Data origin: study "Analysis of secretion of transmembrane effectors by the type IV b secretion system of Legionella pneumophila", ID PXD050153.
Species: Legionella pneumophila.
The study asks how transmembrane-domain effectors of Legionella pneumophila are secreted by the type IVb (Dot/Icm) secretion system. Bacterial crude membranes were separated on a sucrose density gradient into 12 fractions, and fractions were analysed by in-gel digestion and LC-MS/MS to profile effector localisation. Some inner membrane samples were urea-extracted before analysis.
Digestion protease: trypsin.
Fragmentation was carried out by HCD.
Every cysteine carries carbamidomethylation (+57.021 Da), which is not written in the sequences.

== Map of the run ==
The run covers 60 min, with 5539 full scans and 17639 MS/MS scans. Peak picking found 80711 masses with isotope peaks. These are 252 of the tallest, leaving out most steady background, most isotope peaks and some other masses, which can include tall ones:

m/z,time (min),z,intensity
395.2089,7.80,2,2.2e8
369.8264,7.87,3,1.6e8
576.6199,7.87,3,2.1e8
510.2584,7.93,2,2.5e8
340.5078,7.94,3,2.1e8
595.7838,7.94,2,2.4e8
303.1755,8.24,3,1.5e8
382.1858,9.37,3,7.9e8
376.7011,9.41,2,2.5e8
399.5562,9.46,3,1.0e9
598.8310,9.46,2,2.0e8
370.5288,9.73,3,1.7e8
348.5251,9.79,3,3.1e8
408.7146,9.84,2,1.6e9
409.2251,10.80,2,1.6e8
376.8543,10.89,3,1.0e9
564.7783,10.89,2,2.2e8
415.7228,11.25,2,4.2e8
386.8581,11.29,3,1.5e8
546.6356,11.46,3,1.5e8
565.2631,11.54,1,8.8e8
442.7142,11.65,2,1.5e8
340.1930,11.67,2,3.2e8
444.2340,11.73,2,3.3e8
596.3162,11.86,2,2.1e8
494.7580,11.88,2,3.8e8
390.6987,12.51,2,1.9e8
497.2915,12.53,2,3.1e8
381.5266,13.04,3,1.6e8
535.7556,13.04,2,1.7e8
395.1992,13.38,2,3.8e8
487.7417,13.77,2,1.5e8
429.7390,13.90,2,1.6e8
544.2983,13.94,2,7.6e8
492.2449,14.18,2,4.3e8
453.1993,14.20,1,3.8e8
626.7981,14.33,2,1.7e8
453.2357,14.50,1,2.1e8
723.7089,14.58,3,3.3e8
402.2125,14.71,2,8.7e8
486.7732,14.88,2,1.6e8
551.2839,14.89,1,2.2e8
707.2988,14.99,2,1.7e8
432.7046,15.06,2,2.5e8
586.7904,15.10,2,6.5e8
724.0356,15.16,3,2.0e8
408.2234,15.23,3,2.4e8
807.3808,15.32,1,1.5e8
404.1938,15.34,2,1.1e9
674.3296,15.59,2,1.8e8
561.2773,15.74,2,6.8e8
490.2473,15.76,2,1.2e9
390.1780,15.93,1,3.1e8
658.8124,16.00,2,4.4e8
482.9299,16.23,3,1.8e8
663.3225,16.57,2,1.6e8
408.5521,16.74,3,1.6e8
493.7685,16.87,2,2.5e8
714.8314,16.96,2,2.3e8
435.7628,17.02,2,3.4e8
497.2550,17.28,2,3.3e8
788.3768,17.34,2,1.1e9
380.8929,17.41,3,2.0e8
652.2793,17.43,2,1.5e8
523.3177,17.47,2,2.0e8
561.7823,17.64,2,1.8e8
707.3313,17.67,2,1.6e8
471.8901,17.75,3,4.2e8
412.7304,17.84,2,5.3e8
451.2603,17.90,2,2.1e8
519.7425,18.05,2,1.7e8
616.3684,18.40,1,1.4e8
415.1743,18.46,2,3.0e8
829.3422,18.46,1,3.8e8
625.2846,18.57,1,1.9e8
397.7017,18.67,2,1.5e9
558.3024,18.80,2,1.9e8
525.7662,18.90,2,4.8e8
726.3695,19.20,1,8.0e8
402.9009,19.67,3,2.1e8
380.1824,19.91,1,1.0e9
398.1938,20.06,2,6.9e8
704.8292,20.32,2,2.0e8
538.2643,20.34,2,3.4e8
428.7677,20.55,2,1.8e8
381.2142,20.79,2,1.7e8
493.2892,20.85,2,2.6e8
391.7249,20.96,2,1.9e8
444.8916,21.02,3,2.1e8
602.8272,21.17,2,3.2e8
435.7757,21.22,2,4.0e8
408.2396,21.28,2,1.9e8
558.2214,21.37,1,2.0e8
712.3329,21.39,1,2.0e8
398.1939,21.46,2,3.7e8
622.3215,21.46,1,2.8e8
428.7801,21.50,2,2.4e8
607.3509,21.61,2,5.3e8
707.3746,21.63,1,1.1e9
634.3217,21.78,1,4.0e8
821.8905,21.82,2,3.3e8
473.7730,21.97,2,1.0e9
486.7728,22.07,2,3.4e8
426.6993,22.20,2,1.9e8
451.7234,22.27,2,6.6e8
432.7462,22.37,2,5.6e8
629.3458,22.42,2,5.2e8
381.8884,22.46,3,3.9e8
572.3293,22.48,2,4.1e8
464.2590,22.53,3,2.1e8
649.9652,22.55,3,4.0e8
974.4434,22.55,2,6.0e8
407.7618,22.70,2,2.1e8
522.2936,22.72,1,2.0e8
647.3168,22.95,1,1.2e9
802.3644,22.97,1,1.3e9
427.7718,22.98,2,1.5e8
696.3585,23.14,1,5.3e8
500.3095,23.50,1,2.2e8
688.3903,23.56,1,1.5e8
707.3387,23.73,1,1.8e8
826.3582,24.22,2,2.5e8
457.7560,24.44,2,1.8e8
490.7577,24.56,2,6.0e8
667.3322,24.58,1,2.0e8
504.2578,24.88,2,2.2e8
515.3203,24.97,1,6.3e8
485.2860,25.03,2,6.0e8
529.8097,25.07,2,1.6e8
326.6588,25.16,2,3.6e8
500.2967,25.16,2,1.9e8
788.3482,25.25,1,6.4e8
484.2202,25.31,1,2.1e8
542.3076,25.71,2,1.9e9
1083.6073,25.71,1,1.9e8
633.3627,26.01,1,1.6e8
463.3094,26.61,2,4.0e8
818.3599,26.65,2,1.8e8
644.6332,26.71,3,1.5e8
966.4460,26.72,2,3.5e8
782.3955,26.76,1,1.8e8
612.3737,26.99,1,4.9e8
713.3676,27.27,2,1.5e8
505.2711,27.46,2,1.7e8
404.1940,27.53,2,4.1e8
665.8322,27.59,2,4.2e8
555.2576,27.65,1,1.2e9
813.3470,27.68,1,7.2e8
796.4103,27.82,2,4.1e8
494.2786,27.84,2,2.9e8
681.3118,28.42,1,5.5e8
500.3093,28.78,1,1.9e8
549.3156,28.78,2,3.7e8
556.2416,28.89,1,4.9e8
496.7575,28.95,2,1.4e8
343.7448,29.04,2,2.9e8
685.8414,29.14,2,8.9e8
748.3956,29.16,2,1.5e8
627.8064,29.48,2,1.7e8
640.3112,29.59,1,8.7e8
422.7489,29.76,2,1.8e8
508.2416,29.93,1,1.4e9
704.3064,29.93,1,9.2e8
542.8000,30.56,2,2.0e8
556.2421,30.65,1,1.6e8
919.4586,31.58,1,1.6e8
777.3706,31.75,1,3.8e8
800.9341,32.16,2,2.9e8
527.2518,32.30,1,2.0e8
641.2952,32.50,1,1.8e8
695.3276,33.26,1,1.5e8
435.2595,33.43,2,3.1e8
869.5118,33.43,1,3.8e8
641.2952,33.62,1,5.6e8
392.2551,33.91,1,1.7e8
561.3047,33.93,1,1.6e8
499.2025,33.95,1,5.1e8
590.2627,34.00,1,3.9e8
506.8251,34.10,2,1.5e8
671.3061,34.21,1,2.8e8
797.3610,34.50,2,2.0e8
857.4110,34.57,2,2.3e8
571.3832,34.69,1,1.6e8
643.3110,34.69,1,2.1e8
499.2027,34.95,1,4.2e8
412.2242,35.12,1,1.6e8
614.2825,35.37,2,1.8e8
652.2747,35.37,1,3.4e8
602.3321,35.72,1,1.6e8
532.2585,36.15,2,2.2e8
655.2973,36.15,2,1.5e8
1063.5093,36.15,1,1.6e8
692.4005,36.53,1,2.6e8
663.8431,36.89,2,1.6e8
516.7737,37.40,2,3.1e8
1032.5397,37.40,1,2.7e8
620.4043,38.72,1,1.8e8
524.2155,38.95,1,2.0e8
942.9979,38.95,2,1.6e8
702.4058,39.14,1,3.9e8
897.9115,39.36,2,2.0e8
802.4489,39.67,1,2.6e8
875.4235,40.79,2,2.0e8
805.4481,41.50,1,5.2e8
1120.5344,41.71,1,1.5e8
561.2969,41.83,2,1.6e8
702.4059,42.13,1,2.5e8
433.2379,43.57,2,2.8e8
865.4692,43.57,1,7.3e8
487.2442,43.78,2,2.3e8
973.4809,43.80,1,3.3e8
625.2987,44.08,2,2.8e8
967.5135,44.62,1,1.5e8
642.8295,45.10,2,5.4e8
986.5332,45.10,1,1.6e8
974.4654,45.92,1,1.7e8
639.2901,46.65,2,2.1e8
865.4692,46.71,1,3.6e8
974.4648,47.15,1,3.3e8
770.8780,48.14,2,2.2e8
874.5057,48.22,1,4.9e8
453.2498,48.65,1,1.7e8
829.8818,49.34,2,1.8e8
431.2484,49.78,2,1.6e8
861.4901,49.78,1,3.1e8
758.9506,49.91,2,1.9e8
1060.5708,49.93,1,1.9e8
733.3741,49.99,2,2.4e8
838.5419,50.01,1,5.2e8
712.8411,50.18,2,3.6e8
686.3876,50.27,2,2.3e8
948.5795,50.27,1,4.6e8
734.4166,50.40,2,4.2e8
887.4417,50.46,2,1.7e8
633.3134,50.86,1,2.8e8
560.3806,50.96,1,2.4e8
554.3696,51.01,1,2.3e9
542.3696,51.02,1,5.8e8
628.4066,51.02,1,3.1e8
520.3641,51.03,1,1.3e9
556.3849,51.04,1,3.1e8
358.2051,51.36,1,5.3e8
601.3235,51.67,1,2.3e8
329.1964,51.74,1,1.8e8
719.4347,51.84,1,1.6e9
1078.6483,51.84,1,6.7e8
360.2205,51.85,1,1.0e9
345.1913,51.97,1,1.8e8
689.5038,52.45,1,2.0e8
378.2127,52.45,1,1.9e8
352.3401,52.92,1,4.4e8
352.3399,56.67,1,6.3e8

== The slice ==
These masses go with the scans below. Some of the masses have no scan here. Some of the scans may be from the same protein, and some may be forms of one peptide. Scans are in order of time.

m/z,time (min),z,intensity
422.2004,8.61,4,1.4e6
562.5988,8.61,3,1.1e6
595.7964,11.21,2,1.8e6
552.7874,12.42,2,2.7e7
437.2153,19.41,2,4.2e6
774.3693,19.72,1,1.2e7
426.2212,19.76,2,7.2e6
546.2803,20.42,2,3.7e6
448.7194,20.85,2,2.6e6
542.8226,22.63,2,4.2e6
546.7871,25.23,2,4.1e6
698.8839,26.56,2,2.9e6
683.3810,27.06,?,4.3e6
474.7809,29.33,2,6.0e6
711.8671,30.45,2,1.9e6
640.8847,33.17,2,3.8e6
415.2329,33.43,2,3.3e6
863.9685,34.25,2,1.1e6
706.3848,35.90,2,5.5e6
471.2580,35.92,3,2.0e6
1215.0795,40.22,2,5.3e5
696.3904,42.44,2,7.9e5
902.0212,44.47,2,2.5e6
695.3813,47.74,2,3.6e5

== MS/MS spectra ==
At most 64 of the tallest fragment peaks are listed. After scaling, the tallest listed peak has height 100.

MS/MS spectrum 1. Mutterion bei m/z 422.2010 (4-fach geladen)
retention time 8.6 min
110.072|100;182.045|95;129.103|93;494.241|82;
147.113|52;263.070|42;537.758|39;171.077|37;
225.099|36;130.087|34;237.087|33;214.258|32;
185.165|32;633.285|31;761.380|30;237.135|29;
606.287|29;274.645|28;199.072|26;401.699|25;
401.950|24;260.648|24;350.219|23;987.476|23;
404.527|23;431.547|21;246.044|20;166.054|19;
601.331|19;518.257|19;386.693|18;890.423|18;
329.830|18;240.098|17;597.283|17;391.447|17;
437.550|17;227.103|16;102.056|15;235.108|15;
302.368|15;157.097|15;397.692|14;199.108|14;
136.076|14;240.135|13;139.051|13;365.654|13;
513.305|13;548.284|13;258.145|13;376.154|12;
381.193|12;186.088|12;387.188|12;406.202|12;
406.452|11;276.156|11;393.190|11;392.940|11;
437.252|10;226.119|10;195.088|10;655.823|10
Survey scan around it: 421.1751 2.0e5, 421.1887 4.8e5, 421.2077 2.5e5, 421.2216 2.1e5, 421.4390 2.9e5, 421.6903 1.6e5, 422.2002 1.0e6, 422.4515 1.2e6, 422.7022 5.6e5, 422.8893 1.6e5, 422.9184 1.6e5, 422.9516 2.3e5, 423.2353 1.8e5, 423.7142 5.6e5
Top hit: DM(ox)IVHSPEKDNQEK
Reliability: 99%
Could also be: none
Explained peaks:
imm E: 102.056
imm H: 110.072
y1-H2O+: 129.103
y1-NH3+: 130.087
y1+: 147.113
b2-CH4SO+: 199.072
internal PE-CO: 199.108
internal HS: 225.099
internal PE: 227.103
internal VH: 237.135
y2-H2O+: 258.145
b2+: 263.070
y2+: 276.156
y8+++: 329.830
internal IVH: 350.219
b3+: 376.154
y6++: 381.193
y3-NH3+: 387.188
y10+++: 404.527
p-CH4SO++++: 406.202
p-CH4SO++++ iso1: 406.452
internal IVHS: 437.252
y11+++: 437.550
y8++: 494.241
y4+: 518.257
y9++: 537.758
b5-CH4SO+: 548.284
y10-H2O++: 597.283
y10++: 606.287
y5+: 633.285
y11++: 655.823
y6+: 761.380
y7+: 890.423
y8+: 987.476

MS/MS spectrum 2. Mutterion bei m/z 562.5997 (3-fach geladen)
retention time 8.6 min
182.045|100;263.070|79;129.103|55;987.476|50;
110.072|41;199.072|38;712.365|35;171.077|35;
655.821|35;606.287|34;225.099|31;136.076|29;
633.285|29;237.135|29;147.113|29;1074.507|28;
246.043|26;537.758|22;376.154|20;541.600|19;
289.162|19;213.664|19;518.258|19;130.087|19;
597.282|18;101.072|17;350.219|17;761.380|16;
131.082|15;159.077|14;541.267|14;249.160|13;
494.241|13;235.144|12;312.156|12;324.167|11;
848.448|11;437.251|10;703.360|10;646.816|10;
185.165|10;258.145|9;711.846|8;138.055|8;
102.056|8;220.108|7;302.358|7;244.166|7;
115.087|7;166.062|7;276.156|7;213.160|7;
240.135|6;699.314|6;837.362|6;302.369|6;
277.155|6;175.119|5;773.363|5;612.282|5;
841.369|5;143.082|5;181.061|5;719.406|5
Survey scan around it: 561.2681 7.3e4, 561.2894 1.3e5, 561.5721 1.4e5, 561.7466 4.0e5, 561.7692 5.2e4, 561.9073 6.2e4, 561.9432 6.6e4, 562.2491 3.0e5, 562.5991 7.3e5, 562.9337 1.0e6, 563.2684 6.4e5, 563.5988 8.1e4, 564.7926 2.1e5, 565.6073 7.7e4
The same neutral mass as scan 1, in a different charge state and at about the same time. The peaks in common include scan 1's y4+, y5+, y6+, y8+, y8++, y9++, y10++ and y11++.
Top hit: DM(ox)IVHSPEKDNQEK
Reliability: 99%
Could also be: none
Explained peaks:
imm Q: 101.072
imm E: 102.056
imm H: 110.072
y1-H2O+: 129.103
y1-NH3+: 130.087
y1+: 147.113
internal IV-CO: 185.165
b2-CH4SO+: 199.072
internal IV: 213.160
internal HS: 225.099
internal VH: 237.135
y2-H2O+: 258.145
b2+: 263.070
y2+: 276.156
b3-CH4SO+: 312.156
internal VHS: 324.167
internal IVH: 350.219
b3+: 376.154
internal IVHS: 437.251
y8++: 494.241
y4+: 518.258
y9++: 537.758
p-CH4SO+++: 541.267
p-CH4SO+++ iso1: 541.600
y10-H2O++: 597.282
y10++: 606.287
b5+: 612.282
y5+: 633.285
y11-H2O++: 646.816
y11++: 655.821
b6+: 699.314
y12-H2O++: 703.360
y12++: 712.365
y6+: 761.380
y8+: 987.476
y9+: 1074.507

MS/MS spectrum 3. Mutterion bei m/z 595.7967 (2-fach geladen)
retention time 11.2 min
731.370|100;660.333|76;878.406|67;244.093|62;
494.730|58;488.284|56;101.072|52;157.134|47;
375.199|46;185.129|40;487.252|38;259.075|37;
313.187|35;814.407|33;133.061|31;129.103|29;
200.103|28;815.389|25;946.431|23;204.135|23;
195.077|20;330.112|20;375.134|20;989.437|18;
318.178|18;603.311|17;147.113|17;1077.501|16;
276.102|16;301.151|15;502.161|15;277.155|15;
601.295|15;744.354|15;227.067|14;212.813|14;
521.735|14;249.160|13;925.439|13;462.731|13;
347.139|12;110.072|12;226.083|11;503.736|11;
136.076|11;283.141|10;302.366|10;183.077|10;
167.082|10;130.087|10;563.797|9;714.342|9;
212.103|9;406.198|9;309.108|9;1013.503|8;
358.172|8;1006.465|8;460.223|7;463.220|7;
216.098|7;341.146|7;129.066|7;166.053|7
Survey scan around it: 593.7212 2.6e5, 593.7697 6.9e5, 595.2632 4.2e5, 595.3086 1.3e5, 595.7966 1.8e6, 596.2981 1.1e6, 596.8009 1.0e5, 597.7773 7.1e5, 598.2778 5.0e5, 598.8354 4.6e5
Top hit: IAQM(ox)AGDLGNGK
Reliability: 99%
Could also be: none
Explained peaks:
imm Q: 101.072
internal AG: 129.066
y1-H2O+: 129.103
y1-NH3+: 130.087
y1+: 147.113
a2+: 157.134
b2+: 185.129
internal AQ: 200.103
y2+: 204.135
internal AGD: 244.093
internal QM(ox): 276.102
y3-NH3+: 301.151
b3+: 313.187
y3+: 318.178
internal AQM(ox): 347.139
y4-NH3+: 358.172
y4+: 375.199
b4+: 460.223
y5+: 488.284
y10-H2O++: 494.730
y10++: 503.736
p-CH4SO++: 563.797
y6+: 603.311
y7+: 660.333
y8-NH3+: 714.342
y8+: 731.370
y9-CH4SO+: 814.407
y9+: 878.406
y10-NH3+: 989.437
y10+: 1006.465
y11-CH4SO+: 1013.503
y11+: 1077.501

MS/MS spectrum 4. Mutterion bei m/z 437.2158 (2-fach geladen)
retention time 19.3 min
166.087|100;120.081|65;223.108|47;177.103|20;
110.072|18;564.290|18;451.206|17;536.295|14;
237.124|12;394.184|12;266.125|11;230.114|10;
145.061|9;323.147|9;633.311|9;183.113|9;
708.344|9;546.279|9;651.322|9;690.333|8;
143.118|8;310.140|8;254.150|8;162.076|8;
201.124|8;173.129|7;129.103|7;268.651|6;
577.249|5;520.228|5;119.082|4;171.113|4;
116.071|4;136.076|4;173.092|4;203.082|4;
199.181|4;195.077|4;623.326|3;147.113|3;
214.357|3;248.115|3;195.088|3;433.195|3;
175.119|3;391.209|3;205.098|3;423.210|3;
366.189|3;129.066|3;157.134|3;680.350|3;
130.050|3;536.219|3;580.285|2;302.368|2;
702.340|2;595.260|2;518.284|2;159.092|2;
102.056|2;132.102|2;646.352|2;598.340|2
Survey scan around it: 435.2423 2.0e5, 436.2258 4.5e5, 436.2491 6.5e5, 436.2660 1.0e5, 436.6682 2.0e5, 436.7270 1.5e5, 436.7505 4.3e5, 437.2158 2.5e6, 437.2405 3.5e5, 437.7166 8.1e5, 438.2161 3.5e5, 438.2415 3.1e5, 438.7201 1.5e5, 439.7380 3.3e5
Top hit: AGHGAGISGF
Reliability: 99%
Could also be: none
Explained peaks:
imm H: 110.072
imm F: 120.081
b2+: 129.066
internal GI-CO: 143.118
internal SG: 145.061
y1+: 166.087
internal GI: 171.113
internal IS-CO: 173.129
internal IS-H2O: 183.113
internal GH: 195.088
internal IS: 201.124
y2-H2O+: 205.098
y2+: 223.108
b3-H2O+: 248.115
b3+: 266.125
y3+: 310.140
b4+: 323.147
a5+: 366.189
b5+: 394.184
a6+: 423.210
b6-H2O+: 433.195
b6+: 451.206
a7+: 536.295
b7-H2O+: 546.279
b7+: 564.290
a8+: 623.326
b8-H2O+: 633.311
b8+: 651.322
a9+: 680.350
b9-H2O+: 690.333
b9+: 708.344

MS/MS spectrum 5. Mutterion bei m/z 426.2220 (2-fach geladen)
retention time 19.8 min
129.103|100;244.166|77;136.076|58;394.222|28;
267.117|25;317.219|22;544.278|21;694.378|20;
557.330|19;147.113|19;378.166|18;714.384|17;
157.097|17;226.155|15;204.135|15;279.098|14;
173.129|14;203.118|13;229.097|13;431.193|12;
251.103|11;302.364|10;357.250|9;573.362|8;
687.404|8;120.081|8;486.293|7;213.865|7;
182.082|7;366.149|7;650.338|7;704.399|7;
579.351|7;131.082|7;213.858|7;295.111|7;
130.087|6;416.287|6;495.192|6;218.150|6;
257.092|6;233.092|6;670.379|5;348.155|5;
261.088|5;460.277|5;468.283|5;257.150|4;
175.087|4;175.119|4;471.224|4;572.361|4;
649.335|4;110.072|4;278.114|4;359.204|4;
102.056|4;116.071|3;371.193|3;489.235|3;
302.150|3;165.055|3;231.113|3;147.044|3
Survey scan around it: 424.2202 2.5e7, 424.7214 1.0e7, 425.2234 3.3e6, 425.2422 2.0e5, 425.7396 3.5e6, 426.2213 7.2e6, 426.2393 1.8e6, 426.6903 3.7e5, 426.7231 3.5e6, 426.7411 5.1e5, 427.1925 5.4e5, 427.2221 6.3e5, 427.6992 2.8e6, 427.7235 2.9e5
Top hit: M(ox)FAEIPK
Reliability: 65%
Could also be: M(ox)FAELPK (prob. 30%)
Explained peaks under the best match:
imm E: 102.056
imm F: 120.081
y1-H2O+: 129.103
y1-NH3+: 130.087
y1+: 147.113
y2-H2O+: 226.155
b2-CH4SO+: 231.113
y2+: 244.166
a2+: 267.117
b2+: 295.111
b3-CH4SO+: 302.150
internal FAE: 348.155
y3+: 357.250
b3+: 366.149
p-CH4SO++: 394.222
b4-CH4SO+: 431.193
y4-H2O+: 468.283
y4+: 486.293
b4+: 495.192
b5-CH4SO+: 544.278
y5+: 557.330
y6+: 704.399

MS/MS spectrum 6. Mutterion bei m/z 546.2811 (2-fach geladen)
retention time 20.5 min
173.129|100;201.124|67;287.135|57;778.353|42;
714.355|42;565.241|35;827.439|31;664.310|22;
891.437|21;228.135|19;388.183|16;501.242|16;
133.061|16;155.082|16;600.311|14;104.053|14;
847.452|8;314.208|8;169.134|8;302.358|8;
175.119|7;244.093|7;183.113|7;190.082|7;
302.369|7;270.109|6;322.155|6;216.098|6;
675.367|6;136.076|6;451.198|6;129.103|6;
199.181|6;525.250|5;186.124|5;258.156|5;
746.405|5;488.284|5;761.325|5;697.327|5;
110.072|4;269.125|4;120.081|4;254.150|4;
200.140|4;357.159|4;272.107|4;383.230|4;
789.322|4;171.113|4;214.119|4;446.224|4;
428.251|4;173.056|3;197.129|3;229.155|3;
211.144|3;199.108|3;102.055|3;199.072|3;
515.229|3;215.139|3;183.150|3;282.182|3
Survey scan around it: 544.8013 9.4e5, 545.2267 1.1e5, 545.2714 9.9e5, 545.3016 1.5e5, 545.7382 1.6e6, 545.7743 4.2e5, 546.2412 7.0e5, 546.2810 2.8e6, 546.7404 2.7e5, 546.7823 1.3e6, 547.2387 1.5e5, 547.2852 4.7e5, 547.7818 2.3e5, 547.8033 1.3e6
Top hit: SLLNVNEM(ox)R
Reliability: 99%
Could also be: none
Explained peaks:
imm E: 102.055
imm M: 104.053
a2+: 173.129
y1+: 175.119
b2-H2O+: 183.113
internal NV-CO: 186.124
internal LN-CO: 200.140
b2+: 201.124
internal NV: 214.119
internal NE-CO: 216.098
internal LN: 228.135
internal NE: 244.093
y2-CH4SO+: 258.156
b3+: 314.208
y2+: 322.155
b4+: 428.251
y7++: 446.224
y3+: 451.198
y4-CH4SO+: 501.242
y4+: 565.241
y5-CH4SO+: 600.311
y5+: 664.310
y6-CH4SO+: 714.355
y6-NH3+: 761.325
y6+: 778.353
y7-CH4SO+: 827.439
y7+: 891.437

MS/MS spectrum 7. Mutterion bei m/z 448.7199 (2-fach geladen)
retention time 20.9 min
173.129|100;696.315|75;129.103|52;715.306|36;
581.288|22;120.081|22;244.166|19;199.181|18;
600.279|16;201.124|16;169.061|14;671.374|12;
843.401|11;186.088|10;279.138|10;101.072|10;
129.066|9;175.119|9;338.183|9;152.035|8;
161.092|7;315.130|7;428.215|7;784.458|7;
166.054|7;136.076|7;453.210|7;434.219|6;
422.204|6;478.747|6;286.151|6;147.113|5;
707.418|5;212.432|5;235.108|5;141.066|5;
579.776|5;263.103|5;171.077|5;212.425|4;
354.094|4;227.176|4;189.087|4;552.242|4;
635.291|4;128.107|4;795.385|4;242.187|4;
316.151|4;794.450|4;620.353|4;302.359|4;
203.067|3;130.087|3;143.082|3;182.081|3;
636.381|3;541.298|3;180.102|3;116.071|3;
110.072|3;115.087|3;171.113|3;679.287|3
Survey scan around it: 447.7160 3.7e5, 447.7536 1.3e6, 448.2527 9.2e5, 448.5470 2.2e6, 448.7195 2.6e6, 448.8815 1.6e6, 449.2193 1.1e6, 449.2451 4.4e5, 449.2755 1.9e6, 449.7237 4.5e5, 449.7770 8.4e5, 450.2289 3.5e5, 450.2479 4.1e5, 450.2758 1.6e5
Top hit: TVDFMQR
Reliability: 98%
Could also be: none
Explained peaks:
imm Q: 101.072
imm F: 120.081
a2+: 173.129
y1+: 175.119
b2+: 201.124
y2-NH3+: 286.151
b3+: 316.151
y3+: 434.219
y4+: 581.288
y5-NH3+: 679.287
y5+: 696.315
y6+: 795.385

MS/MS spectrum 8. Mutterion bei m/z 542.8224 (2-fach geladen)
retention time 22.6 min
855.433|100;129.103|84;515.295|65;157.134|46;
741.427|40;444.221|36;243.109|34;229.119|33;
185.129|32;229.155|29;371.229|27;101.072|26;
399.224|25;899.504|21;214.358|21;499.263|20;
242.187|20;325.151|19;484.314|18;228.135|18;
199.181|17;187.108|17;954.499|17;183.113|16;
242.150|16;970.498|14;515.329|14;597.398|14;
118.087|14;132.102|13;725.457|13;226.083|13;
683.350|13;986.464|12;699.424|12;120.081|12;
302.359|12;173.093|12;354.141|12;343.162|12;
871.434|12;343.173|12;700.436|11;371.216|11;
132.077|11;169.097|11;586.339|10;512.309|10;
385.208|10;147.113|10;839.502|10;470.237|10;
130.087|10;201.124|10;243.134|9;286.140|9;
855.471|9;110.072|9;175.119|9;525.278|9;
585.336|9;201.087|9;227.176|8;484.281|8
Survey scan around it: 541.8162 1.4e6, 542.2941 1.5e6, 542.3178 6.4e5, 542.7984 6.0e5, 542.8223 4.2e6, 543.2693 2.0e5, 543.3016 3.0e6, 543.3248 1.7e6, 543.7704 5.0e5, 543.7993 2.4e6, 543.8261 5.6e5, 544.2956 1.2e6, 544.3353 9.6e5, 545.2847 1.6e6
Top hit: IKELLQNQV
Reliability: 90%
Could also be: none
Explained peaks:
imm Q: 101.072
y1+: 118.087
y2-H2O+: 228.135
y2-NH3+: 229.119
b2+: 242.187
y3-NH3+: 343.162
b3+: 371.229
y4-H2O+: 470.237
b8++: 484.281
b4+: 484.314
b5+: 597.398
b6+: 725.457
b7+: 839.502

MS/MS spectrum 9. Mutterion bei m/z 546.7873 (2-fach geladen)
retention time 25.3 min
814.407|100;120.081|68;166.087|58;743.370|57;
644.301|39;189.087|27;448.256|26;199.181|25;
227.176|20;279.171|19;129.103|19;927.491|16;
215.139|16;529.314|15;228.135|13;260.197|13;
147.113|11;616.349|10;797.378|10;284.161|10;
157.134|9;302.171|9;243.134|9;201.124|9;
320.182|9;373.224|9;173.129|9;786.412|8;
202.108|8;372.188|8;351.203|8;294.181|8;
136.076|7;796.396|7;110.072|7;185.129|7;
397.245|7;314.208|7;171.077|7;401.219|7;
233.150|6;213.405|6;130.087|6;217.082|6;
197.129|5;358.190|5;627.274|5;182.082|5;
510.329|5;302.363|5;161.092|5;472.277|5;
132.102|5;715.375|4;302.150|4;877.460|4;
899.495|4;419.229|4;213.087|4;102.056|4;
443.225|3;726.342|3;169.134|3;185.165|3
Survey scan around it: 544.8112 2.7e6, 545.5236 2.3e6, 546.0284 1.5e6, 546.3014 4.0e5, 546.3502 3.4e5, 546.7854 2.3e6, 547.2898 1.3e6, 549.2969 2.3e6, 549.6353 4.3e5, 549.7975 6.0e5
Top hit: KGQESNVAIF
Reliability: 99%
Could also be: none
Explained peaks:
imm E: 102.056
imm F: 120.081
internal AI-CO: 157.134
y1+: 166.087
internal AI: 185.129
internal ES-CO: 189.087
internal ES: 217.082
y2+: 279.171
b7++: 372.188
b4+: 443.225
b6-NH3+: 627.274
b6+: 644.301
a7+: 715.375
b7-NH3+: 726.342
b7+: 743.370
a8+: 786.412
b8-H2O+: 796.396
b8-NH3+: 797.378
b8+: 814.407
a9+: 899.495
b9+: 927.491

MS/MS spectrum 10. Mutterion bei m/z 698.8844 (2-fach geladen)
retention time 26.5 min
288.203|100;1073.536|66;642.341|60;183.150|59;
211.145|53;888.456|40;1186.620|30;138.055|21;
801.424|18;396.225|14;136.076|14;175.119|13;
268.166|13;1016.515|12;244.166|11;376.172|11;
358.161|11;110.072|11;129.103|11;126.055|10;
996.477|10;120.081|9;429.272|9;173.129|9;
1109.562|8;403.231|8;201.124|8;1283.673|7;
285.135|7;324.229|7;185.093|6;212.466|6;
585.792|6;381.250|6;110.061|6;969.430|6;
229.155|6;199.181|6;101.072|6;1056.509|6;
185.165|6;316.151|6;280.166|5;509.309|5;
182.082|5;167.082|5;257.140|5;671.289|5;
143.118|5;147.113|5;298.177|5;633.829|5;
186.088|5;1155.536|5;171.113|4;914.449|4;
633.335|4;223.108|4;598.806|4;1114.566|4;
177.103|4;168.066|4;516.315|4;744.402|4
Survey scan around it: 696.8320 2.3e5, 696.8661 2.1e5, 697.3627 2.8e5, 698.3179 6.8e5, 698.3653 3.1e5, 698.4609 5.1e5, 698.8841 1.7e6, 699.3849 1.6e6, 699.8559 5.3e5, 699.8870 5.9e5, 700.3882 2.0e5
Top hit: IPLGQSGNNLDLR
Reliability: 65%
Could also be: IPIGQSGNNLDLR (prob. 30%)
Explained peaks under the best match:
imm Q: 101.072
internal LG-CO: 143.118
internal LG: 171.113
y1+: 175.119
a2+: 183.150
internal GQ: 186.088
b2+: 211.145
internal PLG: 268.166
y2+: 288.203
b3+: 324.229
b4+: 381.250
internal PLGQ: 396.225
y3+: 403.231
b5+: 509.309
y4+: 516.315
y12-H2O++: 633.335
y12-NH3++: 633.829
y12++: 642.341
y6+: 744.402
y7+: 801.424
y8+: 888.456
y9+: 1016.515
y10-NH3+: 1056.509
y10+: 1073.536
b11+: 1109.562
y11+: 1186.620
y12+: 1283.673

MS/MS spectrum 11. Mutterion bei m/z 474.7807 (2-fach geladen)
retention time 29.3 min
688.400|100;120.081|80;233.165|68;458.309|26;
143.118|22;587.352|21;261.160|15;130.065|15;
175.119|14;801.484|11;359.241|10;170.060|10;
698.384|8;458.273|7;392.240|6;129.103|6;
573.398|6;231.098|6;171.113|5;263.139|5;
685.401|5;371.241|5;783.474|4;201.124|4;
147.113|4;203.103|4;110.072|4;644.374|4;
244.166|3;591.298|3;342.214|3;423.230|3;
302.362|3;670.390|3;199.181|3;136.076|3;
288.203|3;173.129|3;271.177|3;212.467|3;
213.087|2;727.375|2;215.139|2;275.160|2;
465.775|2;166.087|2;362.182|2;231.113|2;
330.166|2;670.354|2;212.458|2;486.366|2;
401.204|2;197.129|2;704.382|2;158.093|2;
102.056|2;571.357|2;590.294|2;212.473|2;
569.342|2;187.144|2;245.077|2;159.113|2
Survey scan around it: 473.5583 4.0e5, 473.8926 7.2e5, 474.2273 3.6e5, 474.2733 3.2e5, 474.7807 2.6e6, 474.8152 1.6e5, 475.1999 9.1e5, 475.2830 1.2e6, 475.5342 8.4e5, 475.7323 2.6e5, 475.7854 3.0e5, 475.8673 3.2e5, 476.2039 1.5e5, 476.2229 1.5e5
Top hit: FLTEVALR
Reliability: 99%
Could also be: none
Explained peaks:
imm E: 102.056
imm F: 120.081
internal VA-CO: 143.118
y1-NH3+: 158.093
internal VA: 171.113
y1+: 175.119
internal LT-CO: 187.144
internal LT-H2O: 197.129
internal TE-CO: 203.103
internal TE-H2O: 213.087
internal LT: 215.139
internal TE: 231.098
a2+: 233.165
b2+: 261.160
y2-NH3+: 271.177
y2+: 288.203
internal TEV: 330.166
y3-NH3+: 342.214
y3+: 359.241
y7-H2O++: 392.240
internal TEVA: 401.204
y4+: 458.309
p-H2O++: 465.775
y5-H2O+: 569.342
y5+: 587.352
y6-H2O+: 670.390
y6+: 688.400
y7-H2O+: 783.474
y7+: 801.484

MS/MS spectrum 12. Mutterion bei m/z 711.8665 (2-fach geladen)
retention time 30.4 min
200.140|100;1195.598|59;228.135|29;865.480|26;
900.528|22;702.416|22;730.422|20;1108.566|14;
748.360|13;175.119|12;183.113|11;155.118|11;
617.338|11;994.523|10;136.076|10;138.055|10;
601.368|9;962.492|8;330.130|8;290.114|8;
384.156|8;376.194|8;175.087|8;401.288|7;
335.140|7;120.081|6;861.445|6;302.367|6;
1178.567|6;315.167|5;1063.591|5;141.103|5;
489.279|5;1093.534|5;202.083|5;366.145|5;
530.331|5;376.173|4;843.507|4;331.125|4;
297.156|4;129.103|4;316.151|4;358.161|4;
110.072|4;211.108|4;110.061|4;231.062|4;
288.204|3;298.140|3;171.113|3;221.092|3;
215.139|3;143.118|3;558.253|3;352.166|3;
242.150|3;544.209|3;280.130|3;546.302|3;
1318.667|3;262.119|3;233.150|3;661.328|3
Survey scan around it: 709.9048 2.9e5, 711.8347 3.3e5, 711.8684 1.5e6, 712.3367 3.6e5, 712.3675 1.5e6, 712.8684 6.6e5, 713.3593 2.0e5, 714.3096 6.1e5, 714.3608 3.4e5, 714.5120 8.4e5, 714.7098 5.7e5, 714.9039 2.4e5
Top hit: NISNEYTAELIR
Reliability: 99%
Could also be: none
Explained peaks:
imm Y: 136.076
y1+: 175.119
a2+: 200.140
internal SN: 202.083
b2-NH3+: 211.108
b2+: 228.135
y2+: 288.204
b3-H2O+: 297.156
b3-NH3+: 298.140
b3+: 315.167
internal SNE: 331.125
y3+: 401.288
y4+: 530.331
b5+: 558.253
y5+: 601.368
y6+: 702.416
y7+: 865.480
y8+: 994.523
y9+: 1108.566
y10-NH3+: 1178.567
y10+: 1195.598

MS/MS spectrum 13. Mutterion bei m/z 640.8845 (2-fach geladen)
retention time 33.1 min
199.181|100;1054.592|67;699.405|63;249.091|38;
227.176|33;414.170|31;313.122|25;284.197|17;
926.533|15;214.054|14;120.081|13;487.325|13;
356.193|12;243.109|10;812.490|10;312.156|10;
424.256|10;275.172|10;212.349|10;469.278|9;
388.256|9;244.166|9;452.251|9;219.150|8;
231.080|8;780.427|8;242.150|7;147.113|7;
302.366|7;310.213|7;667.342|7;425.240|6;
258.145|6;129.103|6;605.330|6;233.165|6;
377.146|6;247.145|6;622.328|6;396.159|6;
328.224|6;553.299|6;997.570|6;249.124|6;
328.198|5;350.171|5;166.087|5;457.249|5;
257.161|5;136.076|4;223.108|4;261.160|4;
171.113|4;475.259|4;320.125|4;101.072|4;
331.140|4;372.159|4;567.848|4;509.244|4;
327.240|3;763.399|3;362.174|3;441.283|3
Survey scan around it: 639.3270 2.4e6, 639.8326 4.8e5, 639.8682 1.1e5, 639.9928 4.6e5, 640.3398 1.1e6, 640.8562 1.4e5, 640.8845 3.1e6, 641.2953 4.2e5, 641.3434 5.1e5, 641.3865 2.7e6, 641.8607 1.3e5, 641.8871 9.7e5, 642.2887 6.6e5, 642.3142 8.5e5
Top hit: IIGANLPDVIQK
Reliability: 99%
Could also be: none
Explained peaks:
imm Q: 101.072
y1-H2O+: 129.103
y1+: 147.113
internal IG: 171.113
a2+: 199.181
b2+: 227.176
internal IQ: 242.150
internal GAN: 243.109
y2-H2O+: 257.161
y2-NH3+: 258.145
y2+: 275.172
b3+: 284.197
internal PDV: 312.156
internal IGAN: 356.193
y3+: 388.256
internal LPDV: 425.240
a5+: 441.283
b5-NH3+: 452.251
b5+: 469.278
y4+: 487.325
internal PDVIQ: 553.299
y6+: 699.405
y7+: 812.490
y8+: 926.533
y9+: 997.570
y10+: 1054.592

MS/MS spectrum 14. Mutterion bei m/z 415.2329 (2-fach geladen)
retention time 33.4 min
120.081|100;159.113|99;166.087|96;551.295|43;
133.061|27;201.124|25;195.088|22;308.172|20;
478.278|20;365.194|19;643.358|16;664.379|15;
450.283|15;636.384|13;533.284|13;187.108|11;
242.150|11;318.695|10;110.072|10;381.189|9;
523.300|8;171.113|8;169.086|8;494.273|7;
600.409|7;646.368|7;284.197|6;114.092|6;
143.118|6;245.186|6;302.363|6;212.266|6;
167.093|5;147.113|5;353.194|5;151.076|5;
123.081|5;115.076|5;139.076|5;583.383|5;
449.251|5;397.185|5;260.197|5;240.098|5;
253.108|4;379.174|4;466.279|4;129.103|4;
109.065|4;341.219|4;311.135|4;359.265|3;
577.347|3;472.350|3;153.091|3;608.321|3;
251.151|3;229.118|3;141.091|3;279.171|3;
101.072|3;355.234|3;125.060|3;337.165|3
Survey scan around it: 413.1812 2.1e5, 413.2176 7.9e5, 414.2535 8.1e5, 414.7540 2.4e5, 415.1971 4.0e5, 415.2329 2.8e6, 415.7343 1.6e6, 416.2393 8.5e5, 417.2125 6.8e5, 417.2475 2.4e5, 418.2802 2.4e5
Top hit: SVGHLGIF
Reliability: 95%
Could also be: none
Explained peaks:
imm H: 110.072
imm F: 120.081
internal LG-CO: 143.118
a2+: 159.113
y1+: 166.087
internal GH-CO: 167.093
internal LG: 171.113
b2+: 187.108
internal GH: 195.088
internal HL: 251.151
y2+: 279.171
internal LGI: 284.197
internal GHL: 308.172
a4+: 353.194
internal GHLG: 365.194
b4+: 381.189
a5+: 466.279
b5+: 494.273
a6+: 523.300
b6-H2O+: 533.284
b6+: 551.295
a7+: 636.384
y6+: 643.358
b7-H2O+: 646.368
b7+: 664.379

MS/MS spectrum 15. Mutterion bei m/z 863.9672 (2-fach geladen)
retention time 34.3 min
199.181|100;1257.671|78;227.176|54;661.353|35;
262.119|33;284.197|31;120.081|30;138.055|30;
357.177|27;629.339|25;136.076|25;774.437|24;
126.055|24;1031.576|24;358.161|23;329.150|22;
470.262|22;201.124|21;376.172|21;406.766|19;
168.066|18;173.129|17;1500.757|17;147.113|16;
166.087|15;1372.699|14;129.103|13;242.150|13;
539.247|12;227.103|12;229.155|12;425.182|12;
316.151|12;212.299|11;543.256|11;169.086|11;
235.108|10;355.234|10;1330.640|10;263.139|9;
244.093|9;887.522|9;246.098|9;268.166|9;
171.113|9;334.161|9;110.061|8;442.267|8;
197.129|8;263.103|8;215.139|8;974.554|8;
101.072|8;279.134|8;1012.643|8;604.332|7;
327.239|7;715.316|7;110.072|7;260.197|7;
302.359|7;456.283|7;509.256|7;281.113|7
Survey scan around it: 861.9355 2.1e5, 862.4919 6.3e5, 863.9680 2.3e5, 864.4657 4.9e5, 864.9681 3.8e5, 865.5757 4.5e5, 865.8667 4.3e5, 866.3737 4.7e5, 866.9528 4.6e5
Top hit: IIGADPEGSILGGGTEIK
Reliability: 99%
Could also be: none
Explained peaks:
y1-H2O+: 129.103
y1+: 147.113
internal IG: 171.113
internal SI-CO: 173.129
a2+: 199.181
internal SI: 201.124
internal PE: 227.103
b2+: 227.176
internal IGA: 242.150
internal GAD: 244.093
y2+: 260.197
b3+: 284.197
a4+: 327.239
b4+: 355.234
internal IGAD: 357.177
a5+: 442.267
b5+: 470.262
y6+: 604.332
y13++: 629.339
y7+: 661.353
y8+: 774.437
y9+: 887.522
y10+: 974.554
y11+: 1031.576
y13+: 1257.671
y14+: 1372.699
y16+: 1500.757

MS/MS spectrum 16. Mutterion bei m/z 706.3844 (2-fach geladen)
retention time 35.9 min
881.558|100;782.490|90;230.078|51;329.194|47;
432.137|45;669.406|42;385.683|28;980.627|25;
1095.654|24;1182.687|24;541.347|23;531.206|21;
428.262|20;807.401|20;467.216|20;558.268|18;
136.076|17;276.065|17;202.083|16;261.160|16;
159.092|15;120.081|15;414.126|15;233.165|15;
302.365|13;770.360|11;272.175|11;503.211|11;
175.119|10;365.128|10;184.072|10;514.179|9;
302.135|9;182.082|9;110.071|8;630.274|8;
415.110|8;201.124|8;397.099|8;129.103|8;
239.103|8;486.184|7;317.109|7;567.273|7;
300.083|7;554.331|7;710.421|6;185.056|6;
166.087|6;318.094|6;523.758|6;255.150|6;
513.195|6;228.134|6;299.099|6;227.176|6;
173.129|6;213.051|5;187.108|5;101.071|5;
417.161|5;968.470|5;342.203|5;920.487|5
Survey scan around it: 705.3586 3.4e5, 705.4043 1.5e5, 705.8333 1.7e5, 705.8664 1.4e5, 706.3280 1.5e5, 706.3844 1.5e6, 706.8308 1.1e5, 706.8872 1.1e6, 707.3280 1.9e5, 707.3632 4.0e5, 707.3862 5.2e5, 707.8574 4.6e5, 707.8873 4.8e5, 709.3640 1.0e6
Top hit: NDSDVVLQIVGPR
Reliability: 99%
Could also be: none
Explained peaks:
imm Q: 101.071
y1+: 175.119
a2+: 202.083
b2-NH3+: 213.051
b2+: 230.078
y2+: 272.175
b3-H2O+: 299.099
b3-NH3+: 300.083
internal SDV: 302.135
b3+: 317.109
internal DSD: 318.094
y3+: 329.194
b4-H2O+: 414.126
b4-NH3+: 415.110
internal DSDV: 417.161
y4+: 428.262
b4+: 432.137
a5+: 503.211
b5-H2O+: 513.195
b5-NH3+: 514.179
b5+: 531.206
y5+: 541.347
b6+: 630.274
y6+: 669.406
y7+: 782.490
y8+: 881.558
y9+: 980.627
y10+: 1095.654
y11+: 1182.687

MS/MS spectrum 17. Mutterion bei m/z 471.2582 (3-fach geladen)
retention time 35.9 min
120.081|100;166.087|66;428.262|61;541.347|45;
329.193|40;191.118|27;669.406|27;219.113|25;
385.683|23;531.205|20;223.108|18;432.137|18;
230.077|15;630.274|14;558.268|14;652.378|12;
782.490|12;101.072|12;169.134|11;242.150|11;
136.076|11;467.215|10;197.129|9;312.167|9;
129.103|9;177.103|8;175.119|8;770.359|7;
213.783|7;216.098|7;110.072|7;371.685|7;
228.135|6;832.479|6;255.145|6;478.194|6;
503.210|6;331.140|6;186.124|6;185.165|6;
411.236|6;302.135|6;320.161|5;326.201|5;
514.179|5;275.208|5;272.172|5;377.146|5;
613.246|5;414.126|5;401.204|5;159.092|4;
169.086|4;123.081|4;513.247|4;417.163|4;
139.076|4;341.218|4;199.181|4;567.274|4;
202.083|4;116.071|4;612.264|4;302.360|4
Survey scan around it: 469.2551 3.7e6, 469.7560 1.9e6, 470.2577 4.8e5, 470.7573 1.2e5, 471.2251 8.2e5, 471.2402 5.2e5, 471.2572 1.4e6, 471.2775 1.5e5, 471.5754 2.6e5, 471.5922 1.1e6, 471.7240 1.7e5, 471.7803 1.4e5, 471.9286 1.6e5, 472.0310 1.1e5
The same neutral mass as scan 16, at another charge and at about the same time. Recurring here: that scan's b6+, y1+, y2+, y3+, y4+, y5+, y6+ and y7+.
Top hit: NDSDVVLQIVGPR
Reliability: 99%
Could also be: none
Explained peaks:
imm Q: 101.072
y1+: 175.119
a2+: 202.083
b2+: 230.077
y2-NH3+: 255.145
y2+: 272.172
internal SDV: 302.135
y3-NH3+: 312.167
y3+: 329.193
internal VLQ: 341.218
internal SDVV: 401.204
y4-NH3+: 411.236
b4-H2O+: 414.126
internal DSDV: 417.163
y4+: 428.262
b4+: 432.137
a5+: 503.210
b5-NH3+: 514.179
b5+: 531.205
y5+: 541.347
b6-H2O+: 612.264
b6-NH3+: 613.246
b6+: 630.274
y6-NH3+: 652.378
y6+: 669.406
y7+: 782.490

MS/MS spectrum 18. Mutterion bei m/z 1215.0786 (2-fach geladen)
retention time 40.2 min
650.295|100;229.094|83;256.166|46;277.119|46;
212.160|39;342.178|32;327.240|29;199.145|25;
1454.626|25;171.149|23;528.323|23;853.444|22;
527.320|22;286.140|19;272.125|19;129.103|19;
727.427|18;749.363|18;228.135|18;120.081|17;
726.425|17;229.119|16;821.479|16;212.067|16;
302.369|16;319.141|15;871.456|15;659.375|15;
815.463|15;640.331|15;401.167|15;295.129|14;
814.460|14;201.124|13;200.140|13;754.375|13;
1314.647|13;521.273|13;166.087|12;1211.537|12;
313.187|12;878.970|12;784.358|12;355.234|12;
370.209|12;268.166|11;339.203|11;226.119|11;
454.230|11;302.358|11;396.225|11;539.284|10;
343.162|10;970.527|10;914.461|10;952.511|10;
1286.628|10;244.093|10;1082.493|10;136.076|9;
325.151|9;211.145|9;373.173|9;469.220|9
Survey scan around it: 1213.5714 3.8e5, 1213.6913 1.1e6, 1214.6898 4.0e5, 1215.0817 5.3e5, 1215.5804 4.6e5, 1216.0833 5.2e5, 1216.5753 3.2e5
Top hit: unidentified

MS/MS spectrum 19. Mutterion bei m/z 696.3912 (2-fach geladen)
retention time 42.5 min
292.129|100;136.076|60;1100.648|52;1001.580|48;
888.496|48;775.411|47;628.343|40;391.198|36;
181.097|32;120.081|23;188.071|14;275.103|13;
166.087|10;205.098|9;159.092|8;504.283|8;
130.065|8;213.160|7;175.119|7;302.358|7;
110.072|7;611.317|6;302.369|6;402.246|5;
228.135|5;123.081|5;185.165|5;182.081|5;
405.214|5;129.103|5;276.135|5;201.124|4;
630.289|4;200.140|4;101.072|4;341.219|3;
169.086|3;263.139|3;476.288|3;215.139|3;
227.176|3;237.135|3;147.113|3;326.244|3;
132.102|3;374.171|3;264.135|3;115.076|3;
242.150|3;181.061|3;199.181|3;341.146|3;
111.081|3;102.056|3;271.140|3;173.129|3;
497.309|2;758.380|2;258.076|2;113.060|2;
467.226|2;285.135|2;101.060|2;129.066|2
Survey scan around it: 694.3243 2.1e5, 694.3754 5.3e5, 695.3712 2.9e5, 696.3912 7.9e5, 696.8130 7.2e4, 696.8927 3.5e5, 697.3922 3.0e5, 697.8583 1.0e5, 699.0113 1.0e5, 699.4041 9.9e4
Top hit: YQVILFPENLR
Reliability: 99%
Could also be: none
Explained peaks:
imm Q: 101.072
imm E: 102.056
imm F: 120.081
imm Y: 136.076
y1+: 175.119
internal VI-CO: 185.165
internal IL-CO: 199.181
internal QV-CO: 200.140
internal VI: 213.160
internal IL: 227.176
internal QV: 228.135
a2+: 264.135
b2-NH3+: 275.103
b2+: 292.129
internal VIL: 326.244
internal PEN: 341.146
internal QVI: 341.219
b3-NH3+: 374.171
b3+: 391.198
y3+: 402.246
a4+: 476.288
b4+: 504.283
y5-NH3+: 611.317
y5+: 628.343
y6-NH3+: 758.380
y6+: 775.411
y7+: 888.496
y8+: 1001.580
y9+: 1100.648

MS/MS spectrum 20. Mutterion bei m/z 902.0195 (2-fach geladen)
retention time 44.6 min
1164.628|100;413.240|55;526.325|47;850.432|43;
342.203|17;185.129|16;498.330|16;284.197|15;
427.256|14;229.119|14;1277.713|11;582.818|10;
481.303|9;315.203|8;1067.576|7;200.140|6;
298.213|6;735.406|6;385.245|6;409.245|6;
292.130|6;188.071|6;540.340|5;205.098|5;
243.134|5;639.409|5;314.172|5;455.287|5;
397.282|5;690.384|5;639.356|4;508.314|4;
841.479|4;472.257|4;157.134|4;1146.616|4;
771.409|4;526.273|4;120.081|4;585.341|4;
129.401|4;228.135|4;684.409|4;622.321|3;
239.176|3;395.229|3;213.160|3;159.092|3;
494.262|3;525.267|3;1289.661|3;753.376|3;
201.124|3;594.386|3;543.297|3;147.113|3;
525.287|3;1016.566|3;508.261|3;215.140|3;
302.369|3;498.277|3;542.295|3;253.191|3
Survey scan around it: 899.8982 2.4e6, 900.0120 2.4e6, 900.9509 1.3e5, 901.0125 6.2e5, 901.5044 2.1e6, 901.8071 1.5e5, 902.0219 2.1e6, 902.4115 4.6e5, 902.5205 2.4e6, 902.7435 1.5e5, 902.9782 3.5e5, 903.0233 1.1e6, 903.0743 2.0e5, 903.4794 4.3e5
Top hit: ALVEIIPPEGIQIDPAK
Reliability: 99%
Could also be: none
Explained peaks:
y1+: 147.113
a2+: 157.134
b2+: 185.129
y2-H2O+: 200.140
y2-NH3+: 201.124
internal LV: 213.160
internal EI-CO: 215.140
internal VE: 229.119
internal EI: 243.134
b3+: 284.197
y3+: 315.203
internal LVE: 342.203
a4+: 385.245
b4-H2O+: 395.229
b4+: 413.240
internal LVEI: 455.287
internal PPEGI: 494.262
a5+: 498.330
b5-H2O+: 508.314
internal PEGIQ: 525.267
y10-H2O++: 525.287
b5+: 526.325
y11++: 582.818
internal PPEGIQ: 622.321
y12++: 639.356
b6+: 639.409
y8+: 841.479
y10+: 1067.576
y11-H2O+: 1146.616
y11+: 1164.628
y12+: 1277.713

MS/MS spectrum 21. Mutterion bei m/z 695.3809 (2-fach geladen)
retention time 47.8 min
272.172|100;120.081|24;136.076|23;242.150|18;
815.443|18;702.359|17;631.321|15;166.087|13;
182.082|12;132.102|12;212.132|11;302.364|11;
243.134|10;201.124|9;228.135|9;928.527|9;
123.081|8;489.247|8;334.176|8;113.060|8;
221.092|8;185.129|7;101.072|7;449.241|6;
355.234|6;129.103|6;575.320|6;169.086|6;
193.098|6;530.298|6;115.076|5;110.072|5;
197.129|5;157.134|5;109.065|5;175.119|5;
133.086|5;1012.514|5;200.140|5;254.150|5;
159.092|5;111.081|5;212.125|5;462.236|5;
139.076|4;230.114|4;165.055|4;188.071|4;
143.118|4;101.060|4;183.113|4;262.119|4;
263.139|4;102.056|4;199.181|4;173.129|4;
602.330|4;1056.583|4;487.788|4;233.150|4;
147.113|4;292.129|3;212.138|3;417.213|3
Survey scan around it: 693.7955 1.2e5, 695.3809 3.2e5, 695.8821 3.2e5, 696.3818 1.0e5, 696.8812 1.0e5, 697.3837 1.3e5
Top hit: GYIQLLAPFDPR
Reliability: 99%
Could also be: none
Explained peaks:
imm Q: 101.072
imm F: 120.081
imm Y: 136.076
internal LA-CO: 157.134
y1+: 175.119
internal LA: 185.129
a2+: 193.098
b2+: 221.092
internal IQ: 242.150
y2+: 272.172
b3+: 334.176
internal IQL: 355.234
b4+: 462.236
b5+: 575.320
y5+: 631.321
y6+: 702.359
y7+: 815.443
y8+: 928.527
y9+: 1056.583

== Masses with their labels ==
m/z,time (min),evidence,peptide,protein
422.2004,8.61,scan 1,DM(ox)IVHSPEKDNQEK,DUF3141 domain-containing protein (A0AAN5T208)
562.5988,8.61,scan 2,DM(ox)IVHSPEKDNQEK,DUF3141 domain-containing protein (A0AAN5T208)
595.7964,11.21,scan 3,IAQM(ox)AGDLGNGK,DUF3141 domain-containing protein (A0AAN5T208)
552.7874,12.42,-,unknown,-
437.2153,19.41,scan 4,AGHGAGISGF,DUF3141 domain-containing protein (A0AAN5T208)
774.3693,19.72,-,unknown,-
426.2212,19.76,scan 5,M(ox)FAEIPK (I or L uncertain),DUF3141 domain-containing protein (A0AAN5T208)
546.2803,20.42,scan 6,SLLNVNEM(ox)R,DUF3141 domain-containing protein (A0AAN5T208)
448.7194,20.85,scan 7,TVDFMQR,DUF3141 domain-containing protein (A0AAN5T208)
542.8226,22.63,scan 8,IKELLQNQV,DUF3141 domain-containing protein (A0AAN5T208)
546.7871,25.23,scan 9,KGQESNVAIF,DUF3141 domain-containing protein (A0AAN5T208)
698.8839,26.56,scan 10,IPLGQSGNNLDLR (I or L uncertain),DUF3141 domain-containing protein (A0AAN5T208)
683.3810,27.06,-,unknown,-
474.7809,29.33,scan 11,FLTEVALR,DUF3141 domain-containing protein (A0AAN5T208)
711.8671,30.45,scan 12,NISNEYTAELIR,DUF3141 domain-containing protein (A0AAN5T208)
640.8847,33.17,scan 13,IIGANLPDVIQK,DUF3141 domain-containing protein (A0AAN5T208)
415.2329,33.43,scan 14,SVGHLGIF,DUF3141 domain-containing protein (A0AAN5T208)
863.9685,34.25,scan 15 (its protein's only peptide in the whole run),IIGADPEGSILGGGTEIK,Cysteine synthase B (Q5ZRD1) (rests on one peptide)
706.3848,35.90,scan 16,NDSDVVLQIVGPR,Uncharacterized protein (A0A128R001)
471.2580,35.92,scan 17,NDSDVVLQIVGPR,Uncharacterized protein (A0A128R001)
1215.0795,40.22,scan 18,unknown,-
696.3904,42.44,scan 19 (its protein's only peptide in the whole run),YQVILFPENLR,Uncharacterized protein (A0A2S6F1K3) (rests on one peptide)
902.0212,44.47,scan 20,ALVEIIPPEGIQIDPAK,DUF3141 domain-containing protein (A0AAN5T208)
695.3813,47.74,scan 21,GYIQLLAPFDPR,DUF3141 domain-containing protein (A0AAN5T208)

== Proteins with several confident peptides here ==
- Scans 1, 2, 3, 4, 5, 6, 7, 8, 9, 10, 11, 12, 13, 14, 20 and 21: 15 peptides of DUF3141 domain-containing protein (JBJ86_15055, A0AAN5T208). These scans cover residues 1-7, 66-72, 119-135, 145-154, 195-202, 266-277, 325-333, 350-362, 412-419, 478-487, 511-522, 599-610, 612-625, 657-668 and 744-752 of its 752 residues.